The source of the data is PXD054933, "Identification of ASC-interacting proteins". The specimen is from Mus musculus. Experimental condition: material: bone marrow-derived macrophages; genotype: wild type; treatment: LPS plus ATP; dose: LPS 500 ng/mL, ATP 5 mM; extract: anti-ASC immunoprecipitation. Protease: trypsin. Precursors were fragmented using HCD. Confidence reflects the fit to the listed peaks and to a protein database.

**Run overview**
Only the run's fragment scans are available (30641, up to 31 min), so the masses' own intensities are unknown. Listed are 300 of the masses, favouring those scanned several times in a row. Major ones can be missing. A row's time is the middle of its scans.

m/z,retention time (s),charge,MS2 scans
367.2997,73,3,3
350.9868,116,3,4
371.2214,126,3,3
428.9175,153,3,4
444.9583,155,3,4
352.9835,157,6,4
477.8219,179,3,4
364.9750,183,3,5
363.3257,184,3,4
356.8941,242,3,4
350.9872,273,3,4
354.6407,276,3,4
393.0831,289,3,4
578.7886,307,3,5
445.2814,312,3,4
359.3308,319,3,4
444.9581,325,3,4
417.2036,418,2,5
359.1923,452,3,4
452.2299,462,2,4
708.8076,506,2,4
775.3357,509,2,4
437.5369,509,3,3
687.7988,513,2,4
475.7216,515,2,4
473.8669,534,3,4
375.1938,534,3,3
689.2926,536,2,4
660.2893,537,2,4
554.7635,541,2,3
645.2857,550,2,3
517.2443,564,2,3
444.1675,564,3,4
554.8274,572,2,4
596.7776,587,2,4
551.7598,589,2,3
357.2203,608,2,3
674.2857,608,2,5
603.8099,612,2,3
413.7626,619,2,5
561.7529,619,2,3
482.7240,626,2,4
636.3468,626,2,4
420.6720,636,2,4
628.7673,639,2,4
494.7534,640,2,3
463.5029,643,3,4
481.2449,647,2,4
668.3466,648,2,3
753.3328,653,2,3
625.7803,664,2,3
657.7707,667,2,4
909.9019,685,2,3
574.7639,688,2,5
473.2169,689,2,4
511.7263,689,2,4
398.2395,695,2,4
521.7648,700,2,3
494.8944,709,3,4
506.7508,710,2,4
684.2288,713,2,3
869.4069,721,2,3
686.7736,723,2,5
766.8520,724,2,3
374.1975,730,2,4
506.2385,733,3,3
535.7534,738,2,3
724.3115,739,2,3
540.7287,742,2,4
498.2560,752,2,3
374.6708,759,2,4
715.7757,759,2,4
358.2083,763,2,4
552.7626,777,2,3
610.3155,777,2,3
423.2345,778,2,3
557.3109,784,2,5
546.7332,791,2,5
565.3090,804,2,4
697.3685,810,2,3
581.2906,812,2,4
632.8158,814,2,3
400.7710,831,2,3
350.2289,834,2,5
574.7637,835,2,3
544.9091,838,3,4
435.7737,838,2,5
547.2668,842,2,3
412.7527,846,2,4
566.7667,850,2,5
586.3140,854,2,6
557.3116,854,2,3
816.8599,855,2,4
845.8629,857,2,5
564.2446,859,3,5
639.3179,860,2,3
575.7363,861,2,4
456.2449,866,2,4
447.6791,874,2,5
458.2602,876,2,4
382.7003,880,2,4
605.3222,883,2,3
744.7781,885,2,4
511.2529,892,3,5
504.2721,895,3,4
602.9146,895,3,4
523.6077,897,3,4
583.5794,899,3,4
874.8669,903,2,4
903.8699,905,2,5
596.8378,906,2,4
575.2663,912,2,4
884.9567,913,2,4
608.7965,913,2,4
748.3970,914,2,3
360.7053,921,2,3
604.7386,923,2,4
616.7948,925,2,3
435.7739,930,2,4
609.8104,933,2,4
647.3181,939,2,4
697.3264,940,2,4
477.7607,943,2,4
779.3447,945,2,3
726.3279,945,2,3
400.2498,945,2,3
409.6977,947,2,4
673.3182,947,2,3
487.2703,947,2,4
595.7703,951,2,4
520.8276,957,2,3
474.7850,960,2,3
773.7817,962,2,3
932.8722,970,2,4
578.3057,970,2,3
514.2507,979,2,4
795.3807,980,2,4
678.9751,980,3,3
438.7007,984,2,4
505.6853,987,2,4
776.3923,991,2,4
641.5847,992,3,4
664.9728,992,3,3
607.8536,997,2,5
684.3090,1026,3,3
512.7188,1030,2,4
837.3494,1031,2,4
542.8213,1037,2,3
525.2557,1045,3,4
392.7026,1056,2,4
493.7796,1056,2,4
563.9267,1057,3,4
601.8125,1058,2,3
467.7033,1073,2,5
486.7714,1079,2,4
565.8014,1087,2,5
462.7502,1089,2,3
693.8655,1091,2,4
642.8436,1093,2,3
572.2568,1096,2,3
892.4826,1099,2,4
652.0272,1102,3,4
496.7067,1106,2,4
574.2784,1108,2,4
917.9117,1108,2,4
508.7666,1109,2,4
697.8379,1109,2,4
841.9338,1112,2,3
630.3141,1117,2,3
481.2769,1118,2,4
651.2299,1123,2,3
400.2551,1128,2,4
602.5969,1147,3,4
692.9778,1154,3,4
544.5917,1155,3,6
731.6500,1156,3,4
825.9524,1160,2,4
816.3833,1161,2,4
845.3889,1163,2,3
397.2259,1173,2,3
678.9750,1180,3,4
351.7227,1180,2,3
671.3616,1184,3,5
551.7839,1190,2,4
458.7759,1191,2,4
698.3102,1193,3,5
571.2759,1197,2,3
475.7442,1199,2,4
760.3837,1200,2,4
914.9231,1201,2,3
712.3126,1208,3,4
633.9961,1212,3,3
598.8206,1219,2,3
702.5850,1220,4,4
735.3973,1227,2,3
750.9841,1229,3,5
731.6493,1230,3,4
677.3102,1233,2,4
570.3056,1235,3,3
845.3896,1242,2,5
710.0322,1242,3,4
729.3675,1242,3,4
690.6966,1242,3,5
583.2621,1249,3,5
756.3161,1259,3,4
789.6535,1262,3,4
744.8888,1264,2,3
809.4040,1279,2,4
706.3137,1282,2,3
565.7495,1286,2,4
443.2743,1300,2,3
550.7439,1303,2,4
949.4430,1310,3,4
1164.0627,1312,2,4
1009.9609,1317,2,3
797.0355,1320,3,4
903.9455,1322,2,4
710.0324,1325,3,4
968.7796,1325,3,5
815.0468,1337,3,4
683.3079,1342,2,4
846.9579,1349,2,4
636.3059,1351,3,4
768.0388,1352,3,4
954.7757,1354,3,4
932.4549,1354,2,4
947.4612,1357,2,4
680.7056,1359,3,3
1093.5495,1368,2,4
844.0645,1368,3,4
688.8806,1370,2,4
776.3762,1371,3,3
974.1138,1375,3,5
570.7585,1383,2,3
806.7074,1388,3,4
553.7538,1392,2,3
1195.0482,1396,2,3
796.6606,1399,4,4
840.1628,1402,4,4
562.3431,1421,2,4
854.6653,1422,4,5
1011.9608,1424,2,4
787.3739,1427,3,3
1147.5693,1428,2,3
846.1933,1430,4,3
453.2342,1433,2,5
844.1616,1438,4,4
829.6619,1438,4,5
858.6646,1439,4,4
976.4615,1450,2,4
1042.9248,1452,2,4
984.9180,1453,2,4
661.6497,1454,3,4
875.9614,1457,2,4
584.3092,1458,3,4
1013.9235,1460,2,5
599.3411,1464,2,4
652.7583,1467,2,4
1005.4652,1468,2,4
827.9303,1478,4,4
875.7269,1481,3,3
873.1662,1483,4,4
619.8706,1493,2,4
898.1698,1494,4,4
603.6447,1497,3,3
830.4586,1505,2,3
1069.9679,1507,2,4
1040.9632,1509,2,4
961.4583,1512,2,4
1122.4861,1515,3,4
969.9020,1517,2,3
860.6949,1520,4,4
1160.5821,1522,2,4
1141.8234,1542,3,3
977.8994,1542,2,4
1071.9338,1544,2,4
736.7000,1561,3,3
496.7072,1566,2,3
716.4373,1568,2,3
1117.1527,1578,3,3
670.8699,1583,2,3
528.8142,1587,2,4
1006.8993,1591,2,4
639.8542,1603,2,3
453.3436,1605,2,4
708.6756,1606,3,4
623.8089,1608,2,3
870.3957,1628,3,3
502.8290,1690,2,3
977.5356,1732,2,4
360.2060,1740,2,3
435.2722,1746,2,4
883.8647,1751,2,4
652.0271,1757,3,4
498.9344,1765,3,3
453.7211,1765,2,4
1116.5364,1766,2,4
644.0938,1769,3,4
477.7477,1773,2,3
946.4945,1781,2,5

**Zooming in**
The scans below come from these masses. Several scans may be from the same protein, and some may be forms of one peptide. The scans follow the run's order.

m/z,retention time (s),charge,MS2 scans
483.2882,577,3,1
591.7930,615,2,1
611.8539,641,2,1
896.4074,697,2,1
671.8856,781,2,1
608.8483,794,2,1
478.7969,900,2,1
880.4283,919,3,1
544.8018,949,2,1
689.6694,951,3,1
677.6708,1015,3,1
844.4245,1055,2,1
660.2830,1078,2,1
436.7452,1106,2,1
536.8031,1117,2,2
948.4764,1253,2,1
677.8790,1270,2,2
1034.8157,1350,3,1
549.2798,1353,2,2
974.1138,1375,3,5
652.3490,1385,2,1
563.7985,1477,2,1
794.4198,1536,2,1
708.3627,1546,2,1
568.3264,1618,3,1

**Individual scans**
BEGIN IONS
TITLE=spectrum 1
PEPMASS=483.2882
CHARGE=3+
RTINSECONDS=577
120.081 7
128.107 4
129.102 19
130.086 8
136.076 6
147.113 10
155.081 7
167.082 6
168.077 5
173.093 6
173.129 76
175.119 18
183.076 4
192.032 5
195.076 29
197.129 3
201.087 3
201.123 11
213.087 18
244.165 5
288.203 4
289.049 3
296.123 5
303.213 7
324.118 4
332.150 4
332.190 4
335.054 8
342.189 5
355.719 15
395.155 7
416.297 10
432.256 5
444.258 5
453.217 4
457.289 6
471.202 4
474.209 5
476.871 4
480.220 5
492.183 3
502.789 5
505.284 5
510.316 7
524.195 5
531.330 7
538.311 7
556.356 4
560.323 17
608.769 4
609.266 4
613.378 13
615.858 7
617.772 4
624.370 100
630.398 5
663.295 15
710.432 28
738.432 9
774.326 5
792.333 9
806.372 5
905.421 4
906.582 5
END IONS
Marked peaks:
- y1, 147.11
- y2, 244.17
- y4, 457.29
- y5, 556.36
- y6, 613.38
- y7, 710.43
- y7 2+, 355.72
- y12 2+, 624.37
- b2, 201.12
- b7, 738.43
- y1-H2O, 129.10
- y1-NH3, 130.09
- y12-NH3 2+, 615.86
- a2, 173.13
- internal PG, 155.08
- internal PV, 197.13
- internal GQR, 342.19
Rank 1: SIGQRPVPGVGRPK
Certainty: 0.99
From: Myosin IF (Myo1f, Q8CG29)

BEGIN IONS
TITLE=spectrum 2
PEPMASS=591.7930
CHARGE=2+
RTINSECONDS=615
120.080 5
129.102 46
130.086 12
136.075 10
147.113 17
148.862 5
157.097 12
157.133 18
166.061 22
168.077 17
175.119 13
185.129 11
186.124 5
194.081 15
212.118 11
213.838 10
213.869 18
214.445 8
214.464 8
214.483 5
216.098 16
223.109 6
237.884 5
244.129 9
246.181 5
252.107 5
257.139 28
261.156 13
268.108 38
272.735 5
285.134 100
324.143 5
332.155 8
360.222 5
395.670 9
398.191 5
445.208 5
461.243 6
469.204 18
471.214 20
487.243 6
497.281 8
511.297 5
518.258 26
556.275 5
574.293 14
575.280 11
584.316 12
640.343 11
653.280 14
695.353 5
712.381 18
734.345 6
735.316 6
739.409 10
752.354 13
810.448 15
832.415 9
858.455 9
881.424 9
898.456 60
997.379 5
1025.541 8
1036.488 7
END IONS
Marked peaks:
- y1, 147.11
- y2, 246.18
- y3, 360.22
- y4, 497.28
- y5, 584.32
- y6, 712.38
- y7, 898.46
- y8 2+, 518.26
- b2, 285.13
- b3, 471.21
- b7 2+, 469.20
- b8, 1036.49
- y1-H2O, 129.10
- y1-NH3, 130.09
- y6-NH3, 695.35
- y7-NH3, 881.42
- a2, 257.14
- internal QS, 216.10
- internal HN, 252.11
- internal HW, 324.14
- immonium F, 120.08
Rank 1: FHWQSHNVK
Certainty: 0.99
From: Myosin IF (Myo1f, Q8CG29)
Looks chimeric with: GVSQAVEHINK (2+, m/z 591.32): b2 157.10, b3 244.13, y2 261.16, y4 511.30, y5 640.34, y6 739.41, y7 810.45, y9 1025.54

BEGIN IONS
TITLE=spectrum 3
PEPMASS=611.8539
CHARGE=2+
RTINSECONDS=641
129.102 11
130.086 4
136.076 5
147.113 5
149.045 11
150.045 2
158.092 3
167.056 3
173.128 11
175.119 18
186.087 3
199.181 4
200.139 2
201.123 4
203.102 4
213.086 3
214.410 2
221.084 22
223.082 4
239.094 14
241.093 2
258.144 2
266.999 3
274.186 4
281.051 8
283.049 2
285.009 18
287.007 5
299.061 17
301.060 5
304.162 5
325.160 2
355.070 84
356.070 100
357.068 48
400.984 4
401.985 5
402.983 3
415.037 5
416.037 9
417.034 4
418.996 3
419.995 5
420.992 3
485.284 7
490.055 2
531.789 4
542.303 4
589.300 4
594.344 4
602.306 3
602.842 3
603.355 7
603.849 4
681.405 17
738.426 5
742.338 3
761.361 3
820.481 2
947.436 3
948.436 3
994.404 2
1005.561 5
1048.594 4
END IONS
Relative to scan 1, the neutral mass is about 225.15 Da lighter. Recurring here: scan 1's b2 and b7. Shifted by that mass: scan 1's y7 to 485.28 (y5 here).
Marked peaks:
- y1, 175.12
- y5, 485.28
- y7, 681.41
- b2, 201.12
- b3, 258.14
- b5, 542.30
- b7, 738.43
- b11, 1048.59
- y1-NH3, 158.09
- y8-NH3, 820.48
- y10-NH3, 1005.56
- a2, 173.13
Rank 1: SIGQRPVPGVGR
Certainty: 0.75
From: Myosin IF (Myo1f, Q8CG29), if the peptide is right

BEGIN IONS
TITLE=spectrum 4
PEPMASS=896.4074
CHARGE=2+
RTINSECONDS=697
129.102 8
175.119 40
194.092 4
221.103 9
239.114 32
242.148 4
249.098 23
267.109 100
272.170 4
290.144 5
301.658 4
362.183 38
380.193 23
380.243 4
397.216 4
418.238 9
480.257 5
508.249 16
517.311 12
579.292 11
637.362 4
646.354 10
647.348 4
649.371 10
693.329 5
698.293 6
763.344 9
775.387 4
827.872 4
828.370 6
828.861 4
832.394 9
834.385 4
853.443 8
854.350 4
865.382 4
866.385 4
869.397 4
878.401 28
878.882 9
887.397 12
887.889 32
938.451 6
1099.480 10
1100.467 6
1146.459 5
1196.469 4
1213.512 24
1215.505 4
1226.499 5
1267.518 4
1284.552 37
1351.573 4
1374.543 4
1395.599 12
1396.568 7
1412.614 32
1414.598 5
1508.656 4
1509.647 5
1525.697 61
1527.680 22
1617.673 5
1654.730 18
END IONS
Marked peaks:
- y1, 175.12
- y2, 290.14
- y3, 418.24
- y4, 517.31
- y5, 646.35
- y6, 775.39
- y7, 938.45
- y8, 1099.48
- y9, 1213.51
- y10, 1284.55
- y11, 1412.61
- y12, 1525.70
- y12 2+, 763.34
- y13, 1654.73
- y13 2+, 827.87
- b2, 267.11
- b3, 380.19
- b4, 508.25
- b5, 579.29
- b6, 693.33
- b7, 854.35
- b9, 1146.46
- b11, 1374.54
- b13, 1617.67
- y9-NH3, 1196.47
- y10-NH3, 1267.52
- y11-NH3, 1395.60
- y11-NH3 2+, 698.29
- y12-NH3, 1508.66
- b2-H2O, 249.10
- b3-H2O, 362.18
- a2, 239.11
- a4, 480.26
- parent-H2O 2+, 887.40
- parent-NH3 2+, 887.89
- internal LQ, 242.15
- y13 2+ 13C, 828.37
Rank 1: HELQANC[+58.0055]YEEVKDR
Certainty: 0.90
From: Cofilin-1 (Cfl1, P18760)

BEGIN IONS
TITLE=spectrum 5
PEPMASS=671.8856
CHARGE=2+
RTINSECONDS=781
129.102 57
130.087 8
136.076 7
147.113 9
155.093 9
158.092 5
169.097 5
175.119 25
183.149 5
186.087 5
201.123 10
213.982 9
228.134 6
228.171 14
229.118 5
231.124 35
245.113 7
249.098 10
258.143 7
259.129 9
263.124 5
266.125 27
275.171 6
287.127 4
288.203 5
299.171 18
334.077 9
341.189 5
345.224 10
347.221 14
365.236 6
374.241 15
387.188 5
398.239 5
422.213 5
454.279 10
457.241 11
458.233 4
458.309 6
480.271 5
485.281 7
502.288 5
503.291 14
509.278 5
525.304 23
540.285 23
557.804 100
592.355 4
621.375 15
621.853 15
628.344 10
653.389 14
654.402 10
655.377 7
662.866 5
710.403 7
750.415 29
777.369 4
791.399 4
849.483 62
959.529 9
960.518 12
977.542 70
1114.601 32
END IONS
Marked peaks:
- y1, 175.12
- y2, 288.20
- y3, 345.22
- y4, 458.31
- y5, 621.38
- y6, 750.42
- y7, 849.48
- y8, 977.54
- y9, 1114.60
- y9 2+, 557.80
- y10 2+, 621.85
- b2, 228.17
- b5, 592.36
- y1-NH3, 158.09
- y8-H2O, 959.53
- y8-NH3, 960.52
- y8-H2O 2+, 480.27
- b3-H2O, 347.22
- parent-NH3 2+, 662.87
- internal VE-CO, 201.12
- internal QV, 228.13
- internal VE, 229.12
- internal HQ, 266.13
- immonium Y, 136.08
Rank 1: VKHQVEYLGLR selected as M+1
Certainty: 0.99
From: Myosin IF (Myo1f, Q8CG29)

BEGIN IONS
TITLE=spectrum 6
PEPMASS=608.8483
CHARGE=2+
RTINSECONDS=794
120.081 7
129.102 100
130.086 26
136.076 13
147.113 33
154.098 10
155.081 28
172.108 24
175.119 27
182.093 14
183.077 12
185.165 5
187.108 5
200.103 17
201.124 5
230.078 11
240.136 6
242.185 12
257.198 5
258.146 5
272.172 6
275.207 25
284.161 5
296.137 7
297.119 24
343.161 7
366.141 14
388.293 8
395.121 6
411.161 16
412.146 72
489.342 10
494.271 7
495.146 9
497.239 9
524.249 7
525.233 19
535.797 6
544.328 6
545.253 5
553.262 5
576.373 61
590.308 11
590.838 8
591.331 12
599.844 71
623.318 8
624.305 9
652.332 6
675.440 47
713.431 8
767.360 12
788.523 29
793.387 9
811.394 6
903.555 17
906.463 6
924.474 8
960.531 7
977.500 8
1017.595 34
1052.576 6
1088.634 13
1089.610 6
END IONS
Marked peaks:
- y1, 147.11
- y2, 275.21
- y3, 388.29
- y4, 489.34
- y5, 576.37
- y6, 675.44
- y7, 788.52
- y8, 903.56
- y9, 1017.60
- y10, 1088.63
- b2, 200.10
- b10 2+, 535.80
- y1-H2O, 129.10
- y1-NH3, 130.09
- y2-H2O, 257.20
- b2-H2O, 182.09
- b2-NH3, 183.08
- b3-H2O, 296.14
- b3-NH3, 297.12
- b4-H2O, 411.16
- b4-NH3, 412.15
- b5-H2O, 524.25
- b5-NH3, 525.23
- b6-H2O, 623.32
- b6-NH3, 624.31
- b8-H2O, 811.39
- b9-H2O, 924.47
- b10-H2O, 1052.58
- a2, 172.11
- parent-H2O 2+, 599.84
- internal VS, 187.11
- internal ND, 230.08
- internal LK, 242.19
- internal NDL, 343.16
Rank 1: QANDLVSTLKK
Certainty: 0.99
From: Myosin IF (Myo1f, Q8CG29)

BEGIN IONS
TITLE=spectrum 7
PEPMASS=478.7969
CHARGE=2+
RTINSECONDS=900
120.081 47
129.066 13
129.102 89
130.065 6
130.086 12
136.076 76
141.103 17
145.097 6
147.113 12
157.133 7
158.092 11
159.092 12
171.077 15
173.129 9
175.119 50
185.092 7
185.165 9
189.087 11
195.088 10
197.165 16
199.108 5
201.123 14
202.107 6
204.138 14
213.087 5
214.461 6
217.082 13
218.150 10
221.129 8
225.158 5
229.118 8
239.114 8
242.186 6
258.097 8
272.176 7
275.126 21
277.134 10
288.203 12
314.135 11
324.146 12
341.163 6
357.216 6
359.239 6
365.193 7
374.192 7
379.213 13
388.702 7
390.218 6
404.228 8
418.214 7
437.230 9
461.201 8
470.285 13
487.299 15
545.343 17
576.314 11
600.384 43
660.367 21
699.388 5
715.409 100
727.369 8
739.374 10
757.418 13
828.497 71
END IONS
Marked peaks:
- y1, 175.12
- y2, 288.20
- y3, 359.24
- y4, 487.30
- y5, 600.38
- y6, 715.41
- y7, 828.50
- b2, 242.19
- b3, 357.22
- y1-NH3, 158.09
- b2-NH3, 225.16
- parent-NH3 2+, 470.29
Rank 1: KLDIQALR
Certainty: 0.99
From: Myosin IF (Myo1f, Q8CG29)

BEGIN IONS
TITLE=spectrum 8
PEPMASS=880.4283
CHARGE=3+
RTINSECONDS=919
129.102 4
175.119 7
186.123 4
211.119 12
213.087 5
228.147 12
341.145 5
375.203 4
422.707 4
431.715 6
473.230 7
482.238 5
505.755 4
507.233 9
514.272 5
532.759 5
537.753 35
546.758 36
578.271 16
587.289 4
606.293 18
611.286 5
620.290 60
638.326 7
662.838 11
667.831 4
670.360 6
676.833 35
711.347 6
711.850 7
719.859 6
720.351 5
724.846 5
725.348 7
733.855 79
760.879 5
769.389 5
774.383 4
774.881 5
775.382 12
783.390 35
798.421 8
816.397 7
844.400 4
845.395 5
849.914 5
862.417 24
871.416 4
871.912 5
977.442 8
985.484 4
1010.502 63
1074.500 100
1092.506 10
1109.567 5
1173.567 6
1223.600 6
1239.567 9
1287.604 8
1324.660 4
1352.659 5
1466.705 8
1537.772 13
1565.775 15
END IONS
Marked peaks:
- y1, 175.12
- y4, 507.23
- y5, 578.27
- y9, 977.44
- y10, 1074.50
- y10 2+, 537.75
- y11, 1173.57
- y11 2+, 587.29
- y12, 1287.60
- y14 2+, 774.38
- b2, 228.15
- b6, 638.33
- b7, 775.38
- b8, 862.42
- b8 2+, 431.72
- b9 2+, 482.24
- b10, 1092.51
- b10 2+, 546.76
- b11, 1239.57
- b11 2+, 620.29
- b12, 1352.66
- b12 2+, 676.83
- b13, 1466.71
- b13 2+, 733.86
- b14, 1565.78
- b14 2+, 783.39
- y5-CH4SO, 514.27
- y7-CH4SO, 670.36
- y8-CH4SO, 798.42
- y10-CH4SO, 1010.50
- y10-CH4SO 2+, 505.76
- y11-CH4SO, 1109.57
- b2-NH3, 211.12
- b8-H2O, 844.40
- b8-NH3, 845.40
- b8-H2O 2+, 422.71
- b9-H2O 2+, 473.23
- b11-H2O 2+, 611.29
- b12-H2O 2+, 667.83
- b13-H2O 2+, 724.85
- b13-NH3 2+, 725.35
- b14-NH3 2+, 774.88
- a12, 1324.66
- a14, 1537.77
- internal PD, 213.09
- internal PDQ, 341.15
- internal FLN, 375.20
Rank 1: ARPPSEHSTEFLNVPDQGVAGM[Oxidation]QR
Certainty: 0.99
From: Myosin IF (Myo1f, Q8CG29)

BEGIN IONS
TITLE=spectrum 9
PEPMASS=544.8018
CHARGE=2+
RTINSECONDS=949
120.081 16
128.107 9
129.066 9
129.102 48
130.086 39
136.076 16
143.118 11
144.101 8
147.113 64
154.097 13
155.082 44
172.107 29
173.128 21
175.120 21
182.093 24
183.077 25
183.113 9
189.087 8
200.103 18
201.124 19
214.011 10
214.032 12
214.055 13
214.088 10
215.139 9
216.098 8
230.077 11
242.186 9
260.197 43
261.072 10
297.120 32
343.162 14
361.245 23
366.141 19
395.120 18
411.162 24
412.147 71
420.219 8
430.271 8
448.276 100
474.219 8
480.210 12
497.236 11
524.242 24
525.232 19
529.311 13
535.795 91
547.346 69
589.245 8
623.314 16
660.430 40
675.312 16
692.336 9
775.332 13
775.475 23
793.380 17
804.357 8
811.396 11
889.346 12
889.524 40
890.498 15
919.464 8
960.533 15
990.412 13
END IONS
Against scan 6, the neutral mass is about 128.09 Da lighter. Recurring here: scan 6's b2 and y1. Moved by the same mass: that scan's y3 to 260.20 (y2 here), y4 to 361.25 (y3 here), y5 to 448.28 (y4 here), y6 to 547.35 (y5 here), y7 to 660.43 (y6 here).
Marked peaks:
- y1, 147.11
- y2, 260.20
- y3, 361.25
- y4, 448.28
- y5, 547.35
- y6, 660.43
- y9, 960.53
- b2, 200.10
- y1-H2O, 129.10
- y1-NH3, 130.09
- y2-H2O, 242.19
- b2-H2O, 182.09
- b2-NH3, 183.08
- b3-NH3, 297.12
- b4-H2O, 411.16
- b4-NH3, 412.15
- b5-H2O, 524.24
- b5-NH3, 525.23
- b6-H2O, 623.31
- b8-H2O, 811.40
- a2, 172.11
- parent-H2O 2+, 535.80
- internal ST, 189.09
- internal TL, 215.14
- internal ND, 230.08
- internal NDL, 343.16
Rank 1: QANDLVSTLK
Certainty: 0.99
From: Myosin IF (Myo1f, Q8CG29)

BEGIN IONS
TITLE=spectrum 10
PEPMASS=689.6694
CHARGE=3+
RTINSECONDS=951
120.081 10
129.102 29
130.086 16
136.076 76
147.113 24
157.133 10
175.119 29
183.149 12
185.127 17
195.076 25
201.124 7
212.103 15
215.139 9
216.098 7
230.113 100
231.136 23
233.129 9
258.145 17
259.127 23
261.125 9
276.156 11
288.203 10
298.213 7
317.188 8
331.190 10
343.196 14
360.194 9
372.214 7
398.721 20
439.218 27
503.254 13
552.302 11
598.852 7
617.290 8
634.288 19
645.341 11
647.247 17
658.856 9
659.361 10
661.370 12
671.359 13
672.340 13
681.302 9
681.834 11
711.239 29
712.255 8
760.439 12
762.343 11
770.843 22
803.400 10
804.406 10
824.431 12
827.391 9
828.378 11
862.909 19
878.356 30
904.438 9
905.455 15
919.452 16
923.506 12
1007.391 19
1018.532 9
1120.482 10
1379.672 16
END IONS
Marked peaks:
- y1, 147.11
- y2, 276.16
- y3, 439.22
- y4, 552.30
- y11, 1379.67
- y12 2+, 770.84
- y13 2+, 827.39
- y14 2+, 862.91
- y15 2+, 919.45
- b2, 230.11
- b3, 343.20
- y1-H2O, 129.10
- y1-NH3, 130.09
- y2-H2O, 258.15
- y2-NH3, 259.13
- y5-H2O, 671.36
- y5-NH3, 672.34
- b2-H2O, 212.10
- internal IA-CO, 157.13
- internal IA, 185.13
- internal IAI, 298.21
- immonium Y, 136.08
Rank 1: TQIAIC[+58.0055]PNNHEVHIYEK
Certainty: 0.90
From: Actin-related protein 2/3 complex subunit 1B (Arpc1b, Q9WV32)

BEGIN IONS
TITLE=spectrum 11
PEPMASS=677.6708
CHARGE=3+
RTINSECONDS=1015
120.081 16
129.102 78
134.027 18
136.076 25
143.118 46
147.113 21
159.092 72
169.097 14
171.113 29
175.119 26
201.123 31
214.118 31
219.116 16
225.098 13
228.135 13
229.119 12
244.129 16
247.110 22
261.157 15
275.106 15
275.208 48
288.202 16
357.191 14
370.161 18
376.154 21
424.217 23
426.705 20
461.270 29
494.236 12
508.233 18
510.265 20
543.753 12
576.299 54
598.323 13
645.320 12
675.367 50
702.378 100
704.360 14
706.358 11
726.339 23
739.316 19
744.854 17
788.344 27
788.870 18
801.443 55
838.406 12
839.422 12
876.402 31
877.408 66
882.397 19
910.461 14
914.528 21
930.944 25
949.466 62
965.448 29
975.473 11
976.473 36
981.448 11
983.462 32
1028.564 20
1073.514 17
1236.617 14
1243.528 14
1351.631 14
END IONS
Marked peaks:
- y1, 147.11
- y2, 275.21
- y4, 461.27
- y5, 576.30
- y6, 675.37
- y8, 949.47
- y11, 1236.62
- y12, 1351.63
- y13 2+, 744.85
- y16 2+, 930.94
- b2, 171.11
- b3, 357.19
- b9, 983.46
- y1-H2O, 129.10
- b9-H2O, 965.45
- a2, 143.12
- immonium W, 159.09
Rank 1: VAWVSHDSTVC[+58.0055]LVDADKK
Certainty: 0.90
From: Actin-related protein 2/3 complex subunit 1B (Arpc1b, Q9WV32)
Looks chimeric with: AAALNIVPTGTGAAK (2+, m/z 677.89): b3 214.12, y8 702.38, y9 801.44, y10 914.53

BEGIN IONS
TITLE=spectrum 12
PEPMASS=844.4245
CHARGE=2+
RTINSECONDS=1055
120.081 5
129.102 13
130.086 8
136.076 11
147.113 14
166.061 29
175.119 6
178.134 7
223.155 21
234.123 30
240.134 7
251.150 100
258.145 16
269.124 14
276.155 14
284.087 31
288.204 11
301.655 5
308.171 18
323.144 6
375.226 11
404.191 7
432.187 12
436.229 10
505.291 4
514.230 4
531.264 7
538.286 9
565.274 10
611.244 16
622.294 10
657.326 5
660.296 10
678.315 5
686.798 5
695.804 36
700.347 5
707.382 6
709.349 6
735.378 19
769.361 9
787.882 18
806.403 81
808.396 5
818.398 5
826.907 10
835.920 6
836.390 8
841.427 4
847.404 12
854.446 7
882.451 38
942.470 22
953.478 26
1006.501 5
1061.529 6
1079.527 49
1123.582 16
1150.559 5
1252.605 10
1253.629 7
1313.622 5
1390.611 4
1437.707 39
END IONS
Marked peaks:
- y1, 147.11
- y2, 276.16
- y3, 375.23
- y4, 538.29
- y6, 709.35
- y7, 806.40
- y8, 953.48
- y10, 1123.58
- y11, 1252.61
- y13, 1437.71
- y14 2+, 787.88
- b2, 251.15
- b3, 308.17
- b4, 436.23
- b5, 565.27
- b6, 622.29
- b7, 735.38
- b8, 882.45
- b11, 1150.56
- b12, 1313.62
- b12 2+, 657.33
- y1-H2O, 129.10
- y1-NH3, 130.09
- y2-H2O, 258.15
- a2, 223.16
- a7, 707.38
- a8, 854.45
- parent-NH3 2+, 835.92
- internal PGN, 269.12
- internal HGQ, 323.14
- internal PGNY, 432.19
- internal PGNYVE, 660.30
- immonium F, 120.08
- immonium Y, 136.08
Rank 1: LHGQEGLFPGNYVEK
Certainty: 0.99
From: Myosin IF (Myo1f, Q8CG29)

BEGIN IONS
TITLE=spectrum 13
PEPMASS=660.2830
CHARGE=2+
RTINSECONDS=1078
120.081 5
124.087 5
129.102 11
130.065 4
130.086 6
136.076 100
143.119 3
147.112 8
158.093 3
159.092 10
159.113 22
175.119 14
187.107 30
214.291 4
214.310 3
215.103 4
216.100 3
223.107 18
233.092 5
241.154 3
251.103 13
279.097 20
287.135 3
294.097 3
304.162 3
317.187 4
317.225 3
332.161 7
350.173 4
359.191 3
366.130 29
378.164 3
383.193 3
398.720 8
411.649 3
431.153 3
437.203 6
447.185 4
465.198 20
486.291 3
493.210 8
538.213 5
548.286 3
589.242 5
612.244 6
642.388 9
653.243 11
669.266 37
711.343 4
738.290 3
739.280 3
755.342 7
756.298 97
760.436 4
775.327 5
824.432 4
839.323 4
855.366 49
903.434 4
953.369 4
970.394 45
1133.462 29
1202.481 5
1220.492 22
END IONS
Marked peaks:
- y1, 175.12
- y2, 304.16
- y4, 612.24
- y5, 669.27
- y6, 756.30
- y7, 855.37
- y8, 970.39
- y9, 1133.46
- y10, 1220.49
- b2, 187.11
- b3, 350.17
- b4, 465.20
- y1-NH3, 158.09
- y2-NH3, 287.14
- y6-H2O, 738.29
- y8-NH3, 953.37
- y10-H2O, 1202.48
- b3-H2O, 332.16
- b4-H2O, 447.19
- a2, 159.11
- a4, 437.20
- internal DV, 215.10
- internal SY-CO, 223.11
- internal SY-H2O, 233.09
- internal SY, 251.10
- internal YD, 279.10
- internal SYD, 366.13
- internal YDV, 378.16
- immonium F, 120.08
- immonium Y, 136.08
Rank 1: VSYDVSGFC[+58.0055]ER
Certainty: 0.90
From: Myosin IF (Myo1f, Q8CG29)

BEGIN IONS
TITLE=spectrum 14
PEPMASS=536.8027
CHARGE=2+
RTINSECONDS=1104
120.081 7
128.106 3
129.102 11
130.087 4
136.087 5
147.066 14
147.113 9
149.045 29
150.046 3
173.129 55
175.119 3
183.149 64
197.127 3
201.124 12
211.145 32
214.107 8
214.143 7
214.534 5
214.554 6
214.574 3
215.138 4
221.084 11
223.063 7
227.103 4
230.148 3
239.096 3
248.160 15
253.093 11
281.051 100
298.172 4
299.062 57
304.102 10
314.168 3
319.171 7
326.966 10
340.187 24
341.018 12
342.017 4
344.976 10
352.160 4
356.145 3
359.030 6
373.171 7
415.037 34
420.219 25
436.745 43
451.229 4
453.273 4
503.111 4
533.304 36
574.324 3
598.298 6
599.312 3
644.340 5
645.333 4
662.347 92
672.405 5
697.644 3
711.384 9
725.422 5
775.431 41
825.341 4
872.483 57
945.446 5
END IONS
Marked peaks:
- y1, 175.12
- y3, 319.17
- y4, 420.22
- y5, 533.30
- y6, 662.35
- y7, 775.43
- y8, 872.48
- y8 2+, 436.75
- b2, 201.12
- b3, 298.17
- y6-H2O, 644.34
- a2, 173.13
- internal PLE, 340.19
- internal LPLE, 453.27
Rank 1: SLPLEITSGR
Certainty: 0.99
From: Myosin IF (Myo1f, Q8CG29)
Looks chimeric with: HDVVFLITK (2+, m/z 536.31): y1 147.11, y2 248.16, b2 253.09, b3 352.16, b4 451.23, b5 598.30, b6 711.38

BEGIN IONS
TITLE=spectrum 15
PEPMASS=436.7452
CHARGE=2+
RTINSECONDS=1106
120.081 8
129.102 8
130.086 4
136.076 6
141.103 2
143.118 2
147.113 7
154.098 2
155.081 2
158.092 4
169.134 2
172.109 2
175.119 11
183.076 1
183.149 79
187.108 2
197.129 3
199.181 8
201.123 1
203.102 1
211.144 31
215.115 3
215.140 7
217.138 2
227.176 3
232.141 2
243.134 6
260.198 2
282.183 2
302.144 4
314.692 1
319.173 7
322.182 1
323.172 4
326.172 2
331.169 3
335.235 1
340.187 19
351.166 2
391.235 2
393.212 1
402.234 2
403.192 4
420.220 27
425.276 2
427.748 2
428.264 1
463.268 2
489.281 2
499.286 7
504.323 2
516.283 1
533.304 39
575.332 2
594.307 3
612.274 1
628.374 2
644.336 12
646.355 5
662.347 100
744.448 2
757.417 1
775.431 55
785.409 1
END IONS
Compared with scan 14, this peptide measures about 200.11 Da lighter. The peaks in common include scan 14's y1, y3, y4, y5, y6 and y7.
Marked peaks:
- y1, 175.12
- y2, 232.14
- y3, 319.17
- y4, 420.22
- y5, 533.30
- y6, 662.35
- y7, 775.43
- b2, 211.14
- b3, 340.19
- y1-NH3, 158.09
- y2-NH3, 215.12
- y3-NH3, 302.14
- y4-NH3, 403.19
- y6-H2O, 644.34
- y7-H2O, 757.42
- a2, 183.15
- internal IT-H2O, 197.13
- internal IT, 215.14
- internal LE, 243.13
Rank 1: PLEITSGR
Certainty: 0.99
From: Myosin IF (Myo1f, Q8CG29)

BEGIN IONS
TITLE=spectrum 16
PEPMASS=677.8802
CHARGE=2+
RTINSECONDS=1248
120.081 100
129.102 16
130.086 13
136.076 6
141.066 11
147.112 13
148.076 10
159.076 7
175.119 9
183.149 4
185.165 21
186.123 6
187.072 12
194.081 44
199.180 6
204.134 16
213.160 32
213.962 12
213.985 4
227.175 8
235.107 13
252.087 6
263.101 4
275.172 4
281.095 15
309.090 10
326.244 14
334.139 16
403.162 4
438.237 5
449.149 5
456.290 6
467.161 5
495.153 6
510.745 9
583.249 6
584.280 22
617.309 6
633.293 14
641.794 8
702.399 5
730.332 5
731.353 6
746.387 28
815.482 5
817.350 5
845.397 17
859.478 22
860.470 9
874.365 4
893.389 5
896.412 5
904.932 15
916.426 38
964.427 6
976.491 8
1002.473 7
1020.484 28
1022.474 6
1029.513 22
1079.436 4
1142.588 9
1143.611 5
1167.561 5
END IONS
Marked peaks:
- y1, 175.12
- y4, 456.29
- y5, 617.31
- y6, 731.35
- y7, 845.40
- y8, 916.43
- y9, 1029.51
- y10, 1142.59
- b2, 213.16
- b3, 326.24
- a2, 185.17
Rank 1: LVILANNC[+58.0055]PALR
Certainty: 0.90
From: Large ribosomal subunit protein eL30 (Rpl30, P62889)

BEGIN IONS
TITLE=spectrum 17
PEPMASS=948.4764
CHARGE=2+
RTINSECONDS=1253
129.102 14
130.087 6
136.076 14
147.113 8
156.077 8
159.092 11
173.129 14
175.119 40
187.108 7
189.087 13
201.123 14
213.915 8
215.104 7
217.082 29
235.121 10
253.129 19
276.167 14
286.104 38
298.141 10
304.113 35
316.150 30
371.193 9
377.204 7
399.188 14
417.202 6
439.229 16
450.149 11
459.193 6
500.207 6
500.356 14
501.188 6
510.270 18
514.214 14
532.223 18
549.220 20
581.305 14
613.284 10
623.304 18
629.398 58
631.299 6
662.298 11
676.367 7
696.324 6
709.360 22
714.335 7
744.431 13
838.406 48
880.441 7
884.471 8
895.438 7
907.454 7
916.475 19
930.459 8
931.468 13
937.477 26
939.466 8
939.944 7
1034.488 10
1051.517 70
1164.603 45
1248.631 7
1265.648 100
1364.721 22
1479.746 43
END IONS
Marked peaks:
- y1, 175.12
- y2, 276.17
- y3, 439.23
- y4, 510.27
- y5, 581.31
- y6, 709.36
- y7, 838.41
- y8, 937.48
- y9, 1051.52
- y10, 1164.60
- y11, 1265.65
- y12, 1364.72
- y13, 1479.75
- b2, 217.08
- b3, 304.11
- b4, 417.20
- b5, 532.22
- b6, 631.30
- y9-NH3, 1034.49
- y11-NH3, 1248.63
- b3-H2O, 286.10
- b4-H2O, 399.19
- b5-H2O, 514.21
- b6-H2O, 613.28
- b7-H2O, 714.34
- a2, 189.09
- parent-H2O 2+, 939.47
- internal SI-CO, 173.13
- internal DV-CO, 187.11
- internal SI, 201.12
- internal DV, 215.10
- internal SID-H2O, 298.14
- internal SID, 316.15
- immonium Y, 136.08
Rank 1: SESIDVTLNVEQAAYTR
Certainty: 0.90
From: Myosin IF (Myo1f, Q8CG29)

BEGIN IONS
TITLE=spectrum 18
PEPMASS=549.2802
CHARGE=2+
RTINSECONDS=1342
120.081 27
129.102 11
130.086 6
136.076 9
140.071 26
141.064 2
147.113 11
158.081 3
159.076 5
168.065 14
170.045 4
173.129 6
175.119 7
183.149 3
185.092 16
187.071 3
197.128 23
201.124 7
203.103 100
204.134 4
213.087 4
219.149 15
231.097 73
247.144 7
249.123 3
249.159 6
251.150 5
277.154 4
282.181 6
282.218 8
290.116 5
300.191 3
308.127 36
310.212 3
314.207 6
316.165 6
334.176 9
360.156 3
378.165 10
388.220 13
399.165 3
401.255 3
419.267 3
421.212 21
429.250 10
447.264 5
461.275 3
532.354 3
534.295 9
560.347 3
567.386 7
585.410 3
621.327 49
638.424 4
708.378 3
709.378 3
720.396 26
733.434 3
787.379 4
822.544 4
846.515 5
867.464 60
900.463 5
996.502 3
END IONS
Marked peaks:
- y1, 147.11
- y2, 308.13
- y3, 421.21
- y4, 534.30
- y5, 621.33
- y6, 720.40
- y7, 867.46
- y8, 996.50
- b2, 231.10
- b3, 378.17
- y1-H2O, 129.10
- y1-NH3, 130.09
- y2-H2O, 290.12
- b2-H2O, 213.09
- b3-H2O, 360.16
- a2, 203.10
- internal SL-CO, 173.13
- internal SL, 201.12
- internal FV-CO, 219.15
- internal FV, 247.14
- internal VSL-H2O, 282.18
- internal VSL, 300.19
- internal SLL, 314.21
- internal FVS-H2O, 316.17
- internal FVS, 334.18
- immonium F, 120.08
Rank 1: TEFVSLLC[+58.0055]K
Certainty: 0.90
From: Myosin IF (Myo1f, Q8CG29)

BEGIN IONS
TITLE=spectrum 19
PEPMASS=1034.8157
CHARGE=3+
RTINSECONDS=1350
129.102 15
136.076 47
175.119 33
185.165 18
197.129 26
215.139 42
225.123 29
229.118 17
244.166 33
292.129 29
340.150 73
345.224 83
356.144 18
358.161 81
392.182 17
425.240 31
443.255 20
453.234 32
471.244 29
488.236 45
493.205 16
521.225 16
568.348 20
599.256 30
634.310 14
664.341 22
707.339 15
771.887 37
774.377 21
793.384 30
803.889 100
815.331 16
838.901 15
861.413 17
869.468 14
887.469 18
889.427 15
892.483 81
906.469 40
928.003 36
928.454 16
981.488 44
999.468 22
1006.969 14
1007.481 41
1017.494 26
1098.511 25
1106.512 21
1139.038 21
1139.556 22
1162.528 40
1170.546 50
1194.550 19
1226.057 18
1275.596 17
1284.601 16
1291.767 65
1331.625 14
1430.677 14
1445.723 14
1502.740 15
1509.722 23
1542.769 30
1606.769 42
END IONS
Marked peaks:
- y1, 175.12
- y4, 599.26
- y6, 815.33
- y8, 999.47
- y9, 1162.53
- y10, 1275.60
- y12, 1509.72
- y13, 1606.77
- y13 2+, 803.89
- y16 2+, 1006.97
- y18 2+, 1106.51
- y20 2+, 1170.55
- b3, 358.16
- b4, 471.24
- b5, 634.31
- y12-CH4SO, 1445.72
- y13-CH4SO, 1542.77
- y13-CH4SO 2+, 771.89
- y21-NH3 2+, 1226.06
- b2-H2O, 225.12
- b3-H2O, 340.15
- b4-H2O, 453.23
- a2, 215.14
- internal ID, 229.12
- internal YQ, 292.13
- internal DLY, 392.18
- immonium Y, 136.08
Rank 1: EIDLYQGAAQYENPPHIYALTDNM[Oxidation]YR selected as M+1
Certainty: 0.98
From: Myosin IF (Myo1f, Q8CG29)

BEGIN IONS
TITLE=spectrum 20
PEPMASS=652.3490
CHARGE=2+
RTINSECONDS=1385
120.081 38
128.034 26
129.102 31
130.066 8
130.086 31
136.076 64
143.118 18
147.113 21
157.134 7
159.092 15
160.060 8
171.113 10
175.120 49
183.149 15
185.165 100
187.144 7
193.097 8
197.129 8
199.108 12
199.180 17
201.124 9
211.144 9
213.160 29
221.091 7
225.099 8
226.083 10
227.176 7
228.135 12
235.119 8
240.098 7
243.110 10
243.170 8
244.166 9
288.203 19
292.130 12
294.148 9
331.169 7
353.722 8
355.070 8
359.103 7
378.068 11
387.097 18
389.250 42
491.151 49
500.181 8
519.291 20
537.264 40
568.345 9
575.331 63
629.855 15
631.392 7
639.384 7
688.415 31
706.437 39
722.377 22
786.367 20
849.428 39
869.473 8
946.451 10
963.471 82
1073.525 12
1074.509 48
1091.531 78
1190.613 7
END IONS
Marked peaks:
- y1, 175.12
- y2, 288.20
- y3, 389.25
- y4, 575.33
- y5, 688.42
- y6, 849.43
- y7, 963.47
- y8, 1091.53
- b2, 213.16
- y7-NH3, 946.45
- y8-H2O, 1073.53
- y8-NH3, 1074.51
- y8-H2O 2+, 537.26
- a2, 185.17
- internal VQ, 228.14
- internal QN, 243.11
- immonium W, 159.09
Rank 1: LVQNC[+58.0055]LWTLR
Certainty: 0.90
From: Junction plakoglobin (Jup, Q02257) (or a close relative)

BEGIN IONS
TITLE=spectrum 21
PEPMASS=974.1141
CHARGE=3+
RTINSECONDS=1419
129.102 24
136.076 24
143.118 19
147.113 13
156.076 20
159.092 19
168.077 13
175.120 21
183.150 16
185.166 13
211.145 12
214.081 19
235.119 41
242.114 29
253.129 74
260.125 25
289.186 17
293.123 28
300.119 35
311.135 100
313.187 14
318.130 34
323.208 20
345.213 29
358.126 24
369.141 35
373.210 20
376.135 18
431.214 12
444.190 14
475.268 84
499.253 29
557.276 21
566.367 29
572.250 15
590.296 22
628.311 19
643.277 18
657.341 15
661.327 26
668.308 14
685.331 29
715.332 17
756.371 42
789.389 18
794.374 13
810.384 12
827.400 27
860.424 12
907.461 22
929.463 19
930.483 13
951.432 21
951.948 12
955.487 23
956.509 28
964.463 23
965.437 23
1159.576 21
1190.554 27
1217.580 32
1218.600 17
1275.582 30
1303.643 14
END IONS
Marked peaks: -
Rank 1: none found

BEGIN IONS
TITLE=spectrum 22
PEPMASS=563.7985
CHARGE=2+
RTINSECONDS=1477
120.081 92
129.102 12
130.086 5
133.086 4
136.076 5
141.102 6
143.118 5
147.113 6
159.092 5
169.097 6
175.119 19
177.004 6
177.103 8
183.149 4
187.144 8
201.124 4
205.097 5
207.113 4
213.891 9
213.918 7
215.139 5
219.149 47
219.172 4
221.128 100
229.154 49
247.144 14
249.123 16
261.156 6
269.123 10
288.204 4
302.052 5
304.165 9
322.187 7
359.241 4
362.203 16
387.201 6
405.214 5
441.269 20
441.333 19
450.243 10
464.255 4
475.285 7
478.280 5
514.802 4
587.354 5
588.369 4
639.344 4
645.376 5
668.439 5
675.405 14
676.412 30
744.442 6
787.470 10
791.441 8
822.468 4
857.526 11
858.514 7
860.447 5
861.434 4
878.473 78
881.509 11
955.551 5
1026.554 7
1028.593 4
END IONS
Marked peaks:
- y1, 175.12
- y2, 322.19
- y3, 450.24
- y5, 676.41
- y6, 791.44
- y7, 878.47
- b2, 249.12
- a2, 221.13
- immonium F, 120.08
Rank 1: TFSDLLQFR
Certainty: 0.99
From: Myosin IF (Myo1f, Q8CG29)

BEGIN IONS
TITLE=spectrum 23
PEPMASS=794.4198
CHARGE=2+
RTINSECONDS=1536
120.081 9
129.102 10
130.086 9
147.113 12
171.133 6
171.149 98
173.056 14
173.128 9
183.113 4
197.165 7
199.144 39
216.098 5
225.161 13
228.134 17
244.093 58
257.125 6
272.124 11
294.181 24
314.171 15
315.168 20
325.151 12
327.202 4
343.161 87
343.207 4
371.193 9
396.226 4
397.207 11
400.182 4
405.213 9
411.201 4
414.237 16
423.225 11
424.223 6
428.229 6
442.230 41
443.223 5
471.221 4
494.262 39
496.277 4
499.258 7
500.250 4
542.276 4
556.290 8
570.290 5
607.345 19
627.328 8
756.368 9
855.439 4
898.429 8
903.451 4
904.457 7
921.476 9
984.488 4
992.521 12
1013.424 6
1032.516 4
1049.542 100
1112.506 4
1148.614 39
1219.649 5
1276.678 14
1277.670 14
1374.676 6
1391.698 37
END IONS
Marked peaks: -
Rank 1: none found

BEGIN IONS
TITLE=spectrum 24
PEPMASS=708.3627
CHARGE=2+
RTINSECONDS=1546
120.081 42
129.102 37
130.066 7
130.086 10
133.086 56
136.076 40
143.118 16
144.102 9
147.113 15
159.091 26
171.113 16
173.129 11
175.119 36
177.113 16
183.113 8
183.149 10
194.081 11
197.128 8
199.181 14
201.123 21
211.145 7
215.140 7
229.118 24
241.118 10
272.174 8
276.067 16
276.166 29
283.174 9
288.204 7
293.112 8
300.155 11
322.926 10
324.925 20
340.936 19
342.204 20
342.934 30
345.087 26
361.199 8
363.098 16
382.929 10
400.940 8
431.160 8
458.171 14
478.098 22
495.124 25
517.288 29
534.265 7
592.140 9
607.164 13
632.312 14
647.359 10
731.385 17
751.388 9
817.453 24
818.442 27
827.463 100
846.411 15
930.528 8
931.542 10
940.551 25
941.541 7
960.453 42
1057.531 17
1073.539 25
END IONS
Marked peaks:
- y1, 175.12
- y7, 827.46
- y8, 940.55
- b2, 276.07
- b3, 363.10
- b3-H2O, 345.09
- b4-H2O, 458.17
Rank 1: C[+58.0055]NSLLPLDDIVR
Certainty: 0.90
From: Inositol 1,4,5-trisphosphate-gated calcium channel ITPR1 (Itpr1, P11881) (or a close relative)

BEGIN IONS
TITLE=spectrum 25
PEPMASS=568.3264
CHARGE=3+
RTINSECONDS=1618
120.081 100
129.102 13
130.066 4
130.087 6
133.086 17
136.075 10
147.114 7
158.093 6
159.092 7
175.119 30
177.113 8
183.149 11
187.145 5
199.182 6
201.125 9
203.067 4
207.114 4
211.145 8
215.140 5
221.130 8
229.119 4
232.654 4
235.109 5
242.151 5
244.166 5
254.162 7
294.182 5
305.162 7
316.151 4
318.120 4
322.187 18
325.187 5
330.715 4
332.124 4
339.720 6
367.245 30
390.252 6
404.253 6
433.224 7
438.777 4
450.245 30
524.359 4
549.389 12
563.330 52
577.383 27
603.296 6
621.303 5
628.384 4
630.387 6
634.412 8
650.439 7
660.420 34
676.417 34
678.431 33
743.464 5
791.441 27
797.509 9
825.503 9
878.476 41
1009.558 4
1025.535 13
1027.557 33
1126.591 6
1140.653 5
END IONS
Compared with scan 22, the neutral mass is about 576.37 Da heavier. The peaks in common include scan 22's y1, y2, y3, y5, y6 and y7. Moved by the same mass: that scan's b2 to 825.50 (b7 here).
Marked peaks:
- y1, 175.12
- y2, 322.19
- y3, 450.25
- y4, 563.33
- y5, 676.42
- y6, 791.44
- y7, 878.48
- y8, 1025.54
- y9, 1126.59
- b2, 254.16
- b3, 367.25
- b4 2+, 232.65
- b5, 577.38
- b6, 678.43
- b6 2+, 339.72
- b7, 825.50
- b9, 1027.56
- b10, 1140.65
- y1-NH3, 158.09
- y2-NH3, 305.16
- y3-NH3, 433.22
- b6-H2O, 660.42
- b6-H2O 2+, 330.72
- b7-H2O 2+, 404.25
- b9-H2O, 1009.56
- a5, 549.39
- a6, 650.44
- a7, 797.51
- internal PL-CO, 183.15
- internal LT-CO, 187.15
- internal DL-CO, 201.13
- internal SD, 203.07
- internal FS-CO, 207.11
- internal PL, 211.15
- internal LT, 215.14
- internal DL, 229.12
- internal FS, 235.11
- internal LQ, 242.15
- internal SDL, 316.15
- immonium F, 120.08
Rank 1: RPLPLTFSDLLQFR
Certainty: 0.99
From: Myosin IF (Myo1f, Q8CG29)

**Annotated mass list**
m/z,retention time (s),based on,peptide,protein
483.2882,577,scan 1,SIGQRPVPGVGRPK,Myo1f
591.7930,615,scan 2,FHWQSHNVK,Myo1f
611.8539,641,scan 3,SIGQRPVPGVGR (uncertain),"Myo1f, if the peptide is right"
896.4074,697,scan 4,HELQANC[+58.0055]YEEVKDR,Cfl1
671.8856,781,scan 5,VKHQVEYLGLR selected as M+1,Myo1f
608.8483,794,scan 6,QANDLVSTLKK,Myo1f
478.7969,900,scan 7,KLDIQALR,Myo1f
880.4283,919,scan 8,ARPPSEHSTEFLNVPDQGVAGM[Oxidation]QR,Myo1f
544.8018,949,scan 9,QANDLVSTLK,Myo1f
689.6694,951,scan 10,TQIAIC[+58.0055]PNNHEVHIYEK,Arpc1b
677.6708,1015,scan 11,VAWVSHDSTVC[+58.0055]LVDADKK,Arpc1b
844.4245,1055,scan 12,LHGQEGLFPGNYVEK,Myo1f
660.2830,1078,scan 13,VSYDVSGFC[+58.0055]ER,Myo1f
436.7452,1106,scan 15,PLEITSGR,Myo1f
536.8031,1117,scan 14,SLPLEITSGR,Myo1f
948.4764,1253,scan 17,SESIDVTLNVEQAAYTR,Myo1f
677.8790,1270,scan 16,LVILANNC[+58.0055]PALR,Rpl30
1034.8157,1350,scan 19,EIDLYQGAAQYENPPHIYALTDNM[Oxidation]YR selected as M+1,Myo1f
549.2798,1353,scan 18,TEFVSLLC[+58.0055]K,Myo1f
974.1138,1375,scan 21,unlabelled,-
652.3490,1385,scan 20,LVQNC[+58.0055]LWTLR,Jup (or a close relative)
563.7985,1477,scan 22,TFSDLLQFR,Myo1f
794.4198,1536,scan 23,unlabelled,-
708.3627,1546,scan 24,C[+58.0055]NSLLPLDDIVR,Itpr1 (or a close relative)
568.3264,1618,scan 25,RPLPLTFSDLLQFR,Myo1f

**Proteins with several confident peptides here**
- Scans 1, 2, 5, 6, 7, 8, 9, 12, 13, 14, 15, 17, 18, 19, 22 and 25: 16 peptides of Myosin IF (Myo1f, Q8CG29). These scans cover residues 7-15, 70-95, 334-350, 509-519, 566-576, 601-611, 813-820, 849-857, 865-878, 966-975, 997-1020, 1023-1036 and 1083-1097 of its 1098 residues. Scan 3 may belong here too.
- Scans 10 and 11: 2 peptides of Actin-related protein 2/3 complex subunit 1B (Arpc1b, Q9WV32). These scans cover residues 21-37 and 217-234 of its 372 residues.